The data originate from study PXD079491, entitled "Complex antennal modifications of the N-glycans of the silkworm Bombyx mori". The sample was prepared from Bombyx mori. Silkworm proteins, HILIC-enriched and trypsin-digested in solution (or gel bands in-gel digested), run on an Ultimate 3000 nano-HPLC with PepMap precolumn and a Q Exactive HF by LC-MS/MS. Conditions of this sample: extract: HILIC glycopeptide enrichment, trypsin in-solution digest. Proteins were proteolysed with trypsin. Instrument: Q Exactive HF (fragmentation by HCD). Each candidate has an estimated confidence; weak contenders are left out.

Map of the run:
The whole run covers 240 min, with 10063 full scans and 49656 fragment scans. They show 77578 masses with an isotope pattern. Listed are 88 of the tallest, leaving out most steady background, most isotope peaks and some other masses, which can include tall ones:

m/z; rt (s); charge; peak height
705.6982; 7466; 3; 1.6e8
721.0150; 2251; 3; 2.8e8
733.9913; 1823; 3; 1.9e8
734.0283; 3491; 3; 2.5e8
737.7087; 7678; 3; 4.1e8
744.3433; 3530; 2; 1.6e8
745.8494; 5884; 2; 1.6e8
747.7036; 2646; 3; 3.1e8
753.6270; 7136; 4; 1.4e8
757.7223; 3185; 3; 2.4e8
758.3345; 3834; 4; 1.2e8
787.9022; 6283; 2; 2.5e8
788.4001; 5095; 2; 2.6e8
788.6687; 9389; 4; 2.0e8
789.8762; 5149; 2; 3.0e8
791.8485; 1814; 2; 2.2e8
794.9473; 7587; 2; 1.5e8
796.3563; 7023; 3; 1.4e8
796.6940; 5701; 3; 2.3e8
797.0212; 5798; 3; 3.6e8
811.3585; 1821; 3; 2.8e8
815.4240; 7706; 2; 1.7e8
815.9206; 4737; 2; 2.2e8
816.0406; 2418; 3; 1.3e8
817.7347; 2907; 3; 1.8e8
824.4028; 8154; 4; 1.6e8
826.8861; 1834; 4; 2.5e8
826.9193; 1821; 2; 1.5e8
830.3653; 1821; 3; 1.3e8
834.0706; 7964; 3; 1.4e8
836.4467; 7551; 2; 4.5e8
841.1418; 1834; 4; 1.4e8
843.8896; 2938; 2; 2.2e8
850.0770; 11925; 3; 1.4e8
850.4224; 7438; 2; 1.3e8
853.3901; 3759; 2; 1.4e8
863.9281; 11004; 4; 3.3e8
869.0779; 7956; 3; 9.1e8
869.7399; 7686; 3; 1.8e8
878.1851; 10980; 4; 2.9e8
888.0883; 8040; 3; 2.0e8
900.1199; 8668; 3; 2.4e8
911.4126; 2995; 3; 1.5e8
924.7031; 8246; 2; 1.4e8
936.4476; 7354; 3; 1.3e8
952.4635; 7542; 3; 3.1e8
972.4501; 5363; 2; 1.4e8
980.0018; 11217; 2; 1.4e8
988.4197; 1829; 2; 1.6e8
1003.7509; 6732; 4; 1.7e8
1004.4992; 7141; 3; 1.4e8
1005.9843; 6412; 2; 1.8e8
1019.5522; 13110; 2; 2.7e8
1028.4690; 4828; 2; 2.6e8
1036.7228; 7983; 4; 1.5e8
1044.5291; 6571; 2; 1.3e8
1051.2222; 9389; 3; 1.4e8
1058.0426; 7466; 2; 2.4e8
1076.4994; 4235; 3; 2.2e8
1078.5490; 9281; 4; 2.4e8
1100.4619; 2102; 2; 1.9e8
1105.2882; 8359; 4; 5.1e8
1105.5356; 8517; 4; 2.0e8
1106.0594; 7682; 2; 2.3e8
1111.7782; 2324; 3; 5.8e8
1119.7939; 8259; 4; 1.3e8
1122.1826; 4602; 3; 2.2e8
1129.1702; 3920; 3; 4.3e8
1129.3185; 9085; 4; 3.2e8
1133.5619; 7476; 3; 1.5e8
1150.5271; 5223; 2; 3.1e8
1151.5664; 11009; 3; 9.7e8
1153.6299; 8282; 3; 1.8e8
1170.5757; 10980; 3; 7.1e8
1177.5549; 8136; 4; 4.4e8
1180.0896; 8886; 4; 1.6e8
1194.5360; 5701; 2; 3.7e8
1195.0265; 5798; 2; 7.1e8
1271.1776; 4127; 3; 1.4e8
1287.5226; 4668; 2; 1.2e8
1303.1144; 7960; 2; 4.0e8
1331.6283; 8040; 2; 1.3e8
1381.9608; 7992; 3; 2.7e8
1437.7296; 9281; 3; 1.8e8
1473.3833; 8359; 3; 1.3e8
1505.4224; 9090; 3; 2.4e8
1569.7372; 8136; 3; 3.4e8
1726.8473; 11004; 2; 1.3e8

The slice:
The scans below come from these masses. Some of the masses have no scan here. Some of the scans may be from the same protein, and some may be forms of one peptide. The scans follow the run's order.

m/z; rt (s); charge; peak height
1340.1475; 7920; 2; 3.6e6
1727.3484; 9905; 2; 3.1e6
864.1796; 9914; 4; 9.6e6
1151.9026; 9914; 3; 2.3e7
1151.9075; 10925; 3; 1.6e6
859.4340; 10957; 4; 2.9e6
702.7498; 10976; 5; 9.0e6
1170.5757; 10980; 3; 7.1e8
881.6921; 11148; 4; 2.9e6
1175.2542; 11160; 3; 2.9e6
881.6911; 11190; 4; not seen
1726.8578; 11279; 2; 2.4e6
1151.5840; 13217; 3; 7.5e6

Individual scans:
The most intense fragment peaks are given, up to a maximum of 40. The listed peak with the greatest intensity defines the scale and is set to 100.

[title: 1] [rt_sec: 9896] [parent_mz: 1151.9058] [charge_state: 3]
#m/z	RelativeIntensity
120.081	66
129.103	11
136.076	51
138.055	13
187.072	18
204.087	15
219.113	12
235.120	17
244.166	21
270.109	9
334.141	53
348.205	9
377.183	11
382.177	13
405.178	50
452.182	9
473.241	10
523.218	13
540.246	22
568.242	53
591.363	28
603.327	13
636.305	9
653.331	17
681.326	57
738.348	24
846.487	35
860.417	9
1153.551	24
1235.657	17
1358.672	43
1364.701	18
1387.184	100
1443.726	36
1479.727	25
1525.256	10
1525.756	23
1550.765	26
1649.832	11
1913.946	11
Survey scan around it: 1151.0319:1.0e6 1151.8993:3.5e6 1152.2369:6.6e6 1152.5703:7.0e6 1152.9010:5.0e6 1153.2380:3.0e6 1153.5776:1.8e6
Candidates:
1. GEFAYIGPDGVTYAVTYVAN(+0.98)EGGFQPSAPHIPK, 0.90
From: LCP18 (692371, O96052)
Explained peaks: 120.081: Imm-F, 129.103: y1-H2O+, 136.076: Imm-Y, 187.072: b2+, 219.113: int(FA), 235.120: int(PH), 244.166: y2+, 270.109: int(GPD), 334.141: b3+, 348.205: int(PHI), 377.183: a4+, 382.177: int(FAY), 405.178: b4+, 540.246: a5+, 568.242: b5+, 591.363: y5+, 603.327: int(PSAPHI), 653.331: a6+, 681.326: b6+, 738.348: b7+, 846.487: y8+, 1235.657: y12+, 1358.672: y26++, 1364.701: y13+, 1387.184: y27++, 1443.726: y28++, 1479.727: y14+, 1525.256: y29++, 1525.756: y29++ isotope, 1550.765: y15+, 1649.832: y16+, 1913.946: y18+

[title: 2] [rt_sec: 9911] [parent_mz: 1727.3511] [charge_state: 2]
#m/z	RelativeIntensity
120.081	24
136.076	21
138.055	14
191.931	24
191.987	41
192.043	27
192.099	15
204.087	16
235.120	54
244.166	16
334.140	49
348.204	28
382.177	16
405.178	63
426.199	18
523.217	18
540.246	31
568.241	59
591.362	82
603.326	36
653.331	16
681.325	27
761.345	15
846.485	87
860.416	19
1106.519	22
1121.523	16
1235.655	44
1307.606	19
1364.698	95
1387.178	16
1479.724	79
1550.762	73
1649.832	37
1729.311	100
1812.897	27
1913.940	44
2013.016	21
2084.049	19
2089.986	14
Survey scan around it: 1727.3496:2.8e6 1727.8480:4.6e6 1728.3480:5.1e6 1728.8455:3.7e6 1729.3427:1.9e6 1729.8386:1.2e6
The same neutral mass as scan 1, in a different charge state and at about the same time. Shared peaks include scan 1's y8+, y12+, y13+, y14+, y15+, y16+, y18+ and y27++.
Candidates:
1. GEFAYIGPDGVTYAVTYVAN(+0.98)EGGFQPSAPHIPK, 0.99
From: LCP18 (692371, O96052)
Explained peaks: 120.081: Imm-F, 136.076: Imm-Y, 235.120: int(PH), 244.166: y2+, 334.140: b3+, 348.204: int(PHI), 382.177: int(FAY), 405.178: b4+, 540.246: a5+, 568.241: b5+, 591.362: y5+, 603.326: int(PSAPHI), 653.331: a6+, 681.325: b6+, 846.485: y8+, 1106.519: b11+, 1235.655: y12+, 1364.698: y13+, 1387.178: y27++, 1479.724: y14+, 1550.762: y15+, 1649.832: y16+, 1812.897: y17+, 1913.940: y18+, 2013.016: y19+, 2084.049: y20+, 2089.986: b20+

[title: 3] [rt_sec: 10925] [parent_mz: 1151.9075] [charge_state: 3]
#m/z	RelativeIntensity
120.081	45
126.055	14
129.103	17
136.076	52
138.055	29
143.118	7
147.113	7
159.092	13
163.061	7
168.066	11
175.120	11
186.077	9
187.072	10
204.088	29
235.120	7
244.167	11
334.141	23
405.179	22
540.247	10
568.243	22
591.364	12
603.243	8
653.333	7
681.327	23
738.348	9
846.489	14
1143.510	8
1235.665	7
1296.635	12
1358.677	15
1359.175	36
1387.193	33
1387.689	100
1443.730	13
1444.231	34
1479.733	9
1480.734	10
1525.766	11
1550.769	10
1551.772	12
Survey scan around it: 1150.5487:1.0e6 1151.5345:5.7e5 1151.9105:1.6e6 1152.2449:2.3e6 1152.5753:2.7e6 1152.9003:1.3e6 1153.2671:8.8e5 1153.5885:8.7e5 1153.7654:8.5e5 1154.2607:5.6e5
Same precursor as scan 1, but 17 min later. Recurring here: scan 1's y5+, y8+, y12+, y14+, y15+, y26++, y27++ and y28++.
Candidates:
1. GEFAYIGPDGVTYAVTYVAN(+0.98)EGGFQPSAPHIPK, 0.85
From: LCP18 (692371, O96052)
Explained peaks: 120.081: Imm-F, 129.103: y1-H2O+, 136.076: Imm-Y, 147.113: y1+, 187.072: b2+, 235.120: int(PH), 244.167: y2+, 334.141: b3+, 405.179: b4+, 540.247: a5+, 568.243: b5+, 591.364: y5+, 653.333: a6+, 681.327: b6+, 738.348: b7+, 846.489: y8+, 1235.665: y12+, 1358.677: y26++, 1359.175: y26++ isotope, 1387.193: y27++, 1387.689: y27++ isotope, 1443.730: y28++, 1444.231: y28++ isotope, 1479.733: y14+, 1480.734: y14+ isotope, 1550.769: y15+, 1551.772: y30-H2O++

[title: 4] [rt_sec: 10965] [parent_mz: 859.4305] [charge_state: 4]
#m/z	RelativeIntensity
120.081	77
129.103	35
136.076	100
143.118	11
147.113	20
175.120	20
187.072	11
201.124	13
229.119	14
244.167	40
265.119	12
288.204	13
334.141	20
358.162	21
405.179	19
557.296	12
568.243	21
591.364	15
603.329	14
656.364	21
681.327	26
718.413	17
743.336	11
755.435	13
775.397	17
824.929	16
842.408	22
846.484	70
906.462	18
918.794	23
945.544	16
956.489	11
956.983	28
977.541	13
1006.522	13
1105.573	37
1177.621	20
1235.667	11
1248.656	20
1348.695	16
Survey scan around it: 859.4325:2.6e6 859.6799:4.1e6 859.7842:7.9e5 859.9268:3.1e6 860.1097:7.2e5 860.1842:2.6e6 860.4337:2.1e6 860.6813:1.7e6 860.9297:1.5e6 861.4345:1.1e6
Candidates:
1. GEFAYIGPDGVT(-18.01)YAVTYVANEGGFQPSAPHIPK, 0.20
2. GEFAYIGPD(-18.01)GVTYAVTYVANEGGFQPSAPHIPK, 0.15
Positional isomers that this scan does not fully resolve.
From: LCP18 (692371, O96052), if the peptide is right
Explained peaks under the best match: 120.081: Imm-F, 129.103: y1-H2O+, 136.076: Imm-Y, 147.113: y1+, 187.072: b2+, 201.124: int(VT), 244.167: y2+, 265.119: int(TY), 334.141: b3+, 405.179: b4+, 568.243: b5+, 591.364: y5+, 603.329: int(PSAPHI), 681.327: b6+, 775.397: y15++, 824.929: y16++, 846.484: y8+, 906.462: y17++, 918.794: y27+++, 956.489: y28+++, 956.983: y18++, 1006.522: y19++, 1235.667: y12+

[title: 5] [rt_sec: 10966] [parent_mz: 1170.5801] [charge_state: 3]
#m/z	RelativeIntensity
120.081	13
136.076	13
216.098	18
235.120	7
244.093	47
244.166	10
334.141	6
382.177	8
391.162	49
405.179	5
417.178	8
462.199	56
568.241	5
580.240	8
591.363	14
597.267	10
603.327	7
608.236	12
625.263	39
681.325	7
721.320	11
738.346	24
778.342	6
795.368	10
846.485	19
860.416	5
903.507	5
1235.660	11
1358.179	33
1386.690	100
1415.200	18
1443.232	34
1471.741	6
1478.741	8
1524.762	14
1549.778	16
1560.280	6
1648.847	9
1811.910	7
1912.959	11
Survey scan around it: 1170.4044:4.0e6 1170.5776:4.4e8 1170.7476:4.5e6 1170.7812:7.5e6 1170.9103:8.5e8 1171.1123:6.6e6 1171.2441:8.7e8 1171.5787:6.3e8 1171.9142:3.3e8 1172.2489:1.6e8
Candidates:
1. (+57.02)-GEFAYIGPDGVTYAVTYVANEGGFQPSAPHIPK, 0.35
From: LCP18 (692371, O96052), if the peptide is right
Explained peaks: 120.081: Imm-F, 136.076: Imm-Y, 216.098: a2+, 235.120: int(PH), 244.093: b2+, 244.166: y2+, 382.177: int(FAY), 391.162: b3+, 462.199: b4+, 591.363: y5+, 597.267: a5+, 603.327: int(PSAPHI), 625.263: b5+, 738.346: b6+, 795.368: b7+, 846.485: y8+, 1235.660: y12+, 1358.179: y26++, 1386.690: y27++, 1443.232: y28++, 1478.741: y14+, 1524.762: y29++, 1549.778: y15+, 1560.280: y30++, 1648.847: y16+, 1811.910: y17+, 1912.959: y18+

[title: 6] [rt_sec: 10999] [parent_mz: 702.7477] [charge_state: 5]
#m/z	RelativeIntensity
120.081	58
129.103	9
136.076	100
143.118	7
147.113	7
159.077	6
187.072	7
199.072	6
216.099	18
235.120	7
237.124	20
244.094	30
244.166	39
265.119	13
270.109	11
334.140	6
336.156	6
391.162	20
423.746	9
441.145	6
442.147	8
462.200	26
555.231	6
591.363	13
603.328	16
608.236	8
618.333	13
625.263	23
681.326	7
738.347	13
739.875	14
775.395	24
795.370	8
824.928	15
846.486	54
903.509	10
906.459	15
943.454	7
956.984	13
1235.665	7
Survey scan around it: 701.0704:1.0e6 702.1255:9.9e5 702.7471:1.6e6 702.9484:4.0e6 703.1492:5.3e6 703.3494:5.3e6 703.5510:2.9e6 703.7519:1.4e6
Against scan 3, the neutral mass is about 56.00 Da heavier. The peaks in common include that scan's y1+, y2+, y5+, y8+ and y12+.
Candidates:
1. (+57.02)-GEFAYIGPDGVTYAVTYVANEGGFQPSAPHIPK, 0.70
From: LCP18 (692371, O96052), if the peptide is right
Explained peaks: 120.081: Imm-F, 129.103: y1-H2O+, 136.076: Imm-Y, 147.113: y1+, 159.077: int(SA), 187.072: int(EG), 216.099: a2+, 235.120: int(PH), 237.124: int(TY-CO), 244.094: b2+, 244.166: y2+, 265.119: int(TY), 270.109: int(GPD), 336.156: int(TYA), 391.162: b3+, 423.746: y8++, 462.200: b4+, 591.363: y5+, 603.328: int(PSAPHI), 618.333: y12++, 625.263: b5+, 738.347: b6+, 739.875: y14++, 775.395: y15++, 795.370: b7+, 824.928: y16++, 846.486: y8+, 906.459: y17++, 956.984: y18++, 1235.665: y12+

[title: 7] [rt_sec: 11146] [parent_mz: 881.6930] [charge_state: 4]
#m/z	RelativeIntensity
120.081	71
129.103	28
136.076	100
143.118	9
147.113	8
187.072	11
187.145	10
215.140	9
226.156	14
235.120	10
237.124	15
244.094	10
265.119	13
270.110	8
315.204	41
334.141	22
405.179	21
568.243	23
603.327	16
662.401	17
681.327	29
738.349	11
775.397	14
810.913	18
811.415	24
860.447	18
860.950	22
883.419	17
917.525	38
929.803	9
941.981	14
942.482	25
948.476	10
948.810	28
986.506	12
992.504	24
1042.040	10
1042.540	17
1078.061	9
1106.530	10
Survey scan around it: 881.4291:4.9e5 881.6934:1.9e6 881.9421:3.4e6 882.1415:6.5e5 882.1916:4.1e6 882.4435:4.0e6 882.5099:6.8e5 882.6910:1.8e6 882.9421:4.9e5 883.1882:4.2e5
Compared with scan 3, the neutral mass is about 70.04 Da heavier. The peaks in common include that scan's b2+, b3+, b4+, b5+, b6+ and b7+.
Candidates:
1. GEFAYIGPDGVTYAVTYVANEGGFQPSAPHIPKA, 0.90
From: LCP18 (692371, O96052)
Explained peaks: 120.081: Imm-F, 136.076: Imm-Y, 187.072: b2+, 226.156: int(PK), 235.120: int(PH), 237.124: int(TY-CO), 244.094: int(NE), 265.119: int(TY), 270.110: int(GPD), 315.204: y3+, 334.141: b3+, 405.179: b4+, 568.243: b5+, 603.327: int(PSAPHI), 662.401: y6+, 681.327: b6+, 738.349: b7+, 775.397: y15++, 810.913: y16++, 811.415: y16++ isotope, 860.447: y17++, 860.950: y17++ isotope, 917.525: y9+, 941.981: y18++, 942.482: y18++ isotope, 948.476: y28+++, 948.810: y28+++ isotope, 992.504: y19++, 1042.040: y20++, 1042.540: y20++ isotope, 1106.530: b11+

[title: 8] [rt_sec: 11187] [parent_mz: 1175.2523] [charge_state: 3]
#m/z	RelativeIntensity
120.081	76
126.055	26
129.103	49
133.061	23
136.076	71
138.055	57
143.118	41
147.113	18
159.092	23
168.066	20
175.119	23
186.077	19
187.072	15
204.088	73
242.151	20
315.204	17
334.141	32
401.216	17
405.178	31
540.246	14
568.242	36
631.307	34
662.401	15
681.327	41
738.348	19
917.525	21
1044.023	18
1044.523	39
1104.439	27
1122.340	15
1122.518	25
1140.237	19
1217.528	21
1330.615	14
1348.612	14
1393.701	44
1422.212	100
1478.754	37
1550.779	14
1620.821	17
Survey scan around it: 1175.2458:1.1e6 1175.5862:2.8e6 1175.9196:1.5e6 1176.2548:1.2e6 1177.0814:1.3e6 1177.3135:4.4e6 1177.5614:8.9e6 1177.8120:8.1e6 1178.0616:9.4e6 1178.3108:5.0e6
The same neutral mass as scan 7, at another charge. Recurring here: that scan's b3+, b4+, b5+, b6+, b7+, y3+, y6+ and y9+.
Candidates:
1. GEFAYIGPDGVTYAVTYVANEGGFQPSAPHIPKA, 0.90
From: LCP18 (692371, O96052)
Explained peaks: 120.081: Imm-F, 136.076: Imm-Y, 187.072: b2+, 315.204: y3+, 334.141: b3+, 405.178: b4+, 540.246: a5+, 568.242: b5+, 662.401: y6+, 681.327: b6+, 738.348: b7+, 917.525: y9+, 1393.701: y27++, 1422.212: y28++, 1478.754: y29++, 1620.821: y16+

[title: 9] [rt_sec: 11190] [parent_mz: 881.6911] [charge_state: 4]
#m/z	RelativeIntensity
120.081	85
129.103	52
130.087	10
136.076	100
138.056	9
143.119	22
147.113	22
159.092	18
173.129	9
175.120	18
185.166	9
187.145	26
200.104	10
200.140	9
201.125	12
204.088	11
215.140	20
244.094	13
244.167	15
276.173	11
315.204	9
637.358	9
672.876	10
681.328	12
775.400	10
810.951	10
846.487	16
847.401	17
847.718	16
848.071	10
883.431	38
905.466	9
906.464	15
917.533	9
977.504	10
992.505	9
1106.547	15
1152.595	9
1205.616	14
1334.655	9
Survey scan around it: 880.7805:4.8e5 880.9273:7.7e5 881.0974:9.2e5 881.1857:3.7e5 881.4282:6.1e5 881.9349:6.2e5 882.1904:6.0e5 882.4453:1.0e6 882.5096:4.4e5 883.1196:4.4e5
The same neutral mass as scan 8, at another charge and at about the same time. Recurring here: that scan's b6+, y3+ and y9+.
Candidates:
1. GEFAYIGPDGVTYAVTYVANEGGFQPSAPHIPKA, 0.60
From: LCP18 (692371, O96052), if the peptide is right
Explained peaks: 120.081: Imm-F, 136.076: Imm-Y, 200.140: y2-H2O+, 201.125: y2-NH3+, 244.094: int(EGG), 315.204: y3+, 681.328: b6+, 775.400: y15++, 917.533: y9+, 992.505: y19++

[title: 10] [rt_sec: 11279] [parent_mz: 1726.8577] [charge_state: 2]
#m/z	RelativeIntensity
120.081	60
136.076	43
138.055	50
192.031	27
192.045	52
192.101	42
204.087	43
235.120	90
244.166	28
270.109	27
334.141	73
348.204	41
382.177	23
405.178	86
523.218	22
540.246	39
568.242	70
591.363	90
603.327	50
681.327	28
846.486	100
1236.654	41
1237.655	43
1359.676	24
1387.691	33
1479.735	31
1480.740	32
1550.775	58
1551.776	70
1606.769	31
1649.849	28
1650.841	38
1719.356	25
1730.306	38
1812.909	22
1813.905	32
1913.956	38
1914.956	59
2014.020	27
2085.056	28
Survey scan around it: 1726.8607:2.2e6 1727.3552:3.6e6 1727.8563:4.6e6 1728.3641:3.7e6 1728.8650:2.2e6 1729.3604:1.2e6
Against scan 2, the neutral mass is about 0.99 Da lighter. The peaks in common include that scan's b3+, b4+, b5+, b6+, y2+, y5+ and y8+.
Candidates:
1. GEFAYIGPDGVTYAVTYVANEGGFQPSAPHIPK, 0.60
From: LCP18 (692371, O96052), if the peptide is right
Explained peaks: 120.081: Imm-F, 136.076: Imm-Y, 244.166: y2+, 270.109: int(GPD), 334.141: b3+, 348.204: int(PHI), 382.177: int(FAY), 405.178: b4+, 540.246: a5+, 568.242: b5+, 591.363: y5+, 603.327: int(PSAPHI), 681.327: b6+, 846.486: y8+, 1551.776: y30-NH3++

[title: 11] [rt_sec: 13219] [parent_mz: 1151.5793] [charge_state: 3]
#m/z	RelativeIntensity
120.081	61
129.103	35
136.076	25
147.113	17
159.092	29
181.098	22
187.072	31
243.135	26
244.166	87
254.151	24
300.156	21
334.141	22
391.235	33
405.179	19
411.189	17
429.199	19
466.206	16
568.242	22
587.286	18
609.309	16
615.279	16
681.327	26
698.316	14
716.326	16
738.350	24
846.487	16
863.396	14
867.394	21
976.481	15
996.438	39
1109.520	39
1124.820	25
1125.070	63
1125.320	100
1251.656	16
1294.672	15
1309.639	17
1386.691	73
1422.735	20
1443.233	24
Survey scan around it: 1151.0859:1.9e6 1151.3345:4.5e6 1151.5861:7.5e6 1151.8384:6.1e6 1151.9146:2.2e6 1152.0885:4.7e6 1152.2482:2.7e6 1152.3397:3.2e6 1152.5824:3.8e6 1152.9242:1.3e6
Against scan 2, the neutral mass is about 0.97 Da lighter. Shared peaks include that scan's b3+, b4+, b5+, b6+, y2+ and y8+. Moved by the same mass, divided by the ion's charge: scan 2's y27++ to 1386.691.
Candidates:
1. GEFAYIGPDGVTYAVTYVANEGGFQPSAPHIPK, 0.90
From: LCP18 (692371, O96052)
Explained peaks: 120.081: Imm-F, 129.103: y1-H2O+, 136.076: Imm-Y, 147.113: y1+, 187.072: b2+, 244.166: y2+, 334.141: b3+, 405.179: b4+, 568.242: b5+, 681.327: b6+, 738.350: b7+, 846.487: y8+, 1386.691: y27++, 1443.233: y28++

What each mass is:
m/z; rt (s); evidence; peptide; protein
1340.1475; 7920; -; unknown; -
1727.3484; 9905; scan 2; GEFAYIGPDGVTYAVTYVAN(+0.98)EGGFQPSAPHIPK; LCP18 (O96052)
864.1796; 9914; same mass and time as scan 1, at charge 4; GEFAYIGPDGVTYAVTYVAN(+0.98)EGGFQPSAPHIPK; LCP18 (O96052)
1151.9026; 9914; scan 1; GEFAYIGPDGVTYAVTYVAN(+0.98)EGGFQPSAPHIPK; LCP18 (O96052)
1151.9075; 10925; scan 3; GEFAYIGPDGVTYAVTYVAN(+0.98)EGGFQPSAPHIPK; LCP18 (O96052)
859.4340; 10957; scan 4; GEFAYIGPDGVT(-18.01)YAVTYVANEGGFQPSAPHIPK (only a guess); LCP18 (O96052), if the peptide is right
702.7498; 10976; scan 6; (+57.02)-GEFAYIGPDGVTYAVTYVANEGGFQPSAPHIPK (uncertain); LCP18 (O96052), if the peptide is right
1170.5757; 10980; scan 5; (+57.02)-GEFAYIGPDGVTYAVTYVANEGGFQPSAPHIPK (only a guess); LCP18 (O96052), if the peptide is right
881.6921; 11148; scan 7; GEFAYIGPDGVTYAVTYVANEGGFQPSAPHIPKA; LCP18 (O96052)
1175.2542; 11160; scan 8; GEFAYIGPDGVTYAVTYVANEGGFQPSAPHIPKA; LCP18 (O96052)
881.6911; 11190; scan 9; GEFAYIGPDGVTYAVTYVANEGGFQPSAPHIPKA (uncertain); LCP18 (O96052), if the peptide is right
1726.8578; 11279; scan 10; GEFAYIGPDGVTYAVTYVANEGGFQPSAPHIPK (uncertain); LCP18 (O96052), if the peptide is right
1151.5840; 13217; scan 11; GEFAYIGPDGVTYAVTYVANEGGFQPSAPHIPK; LCP18 (O96052)

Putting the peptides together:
- Scans 1, 2, 3, 7, 8 and 11: 2 peptides of LCP18 (692371, O96052). These scans cover residues 72-105 of its 105 residues. Scans 4, 5, 6, 9 and 10 may belong here too.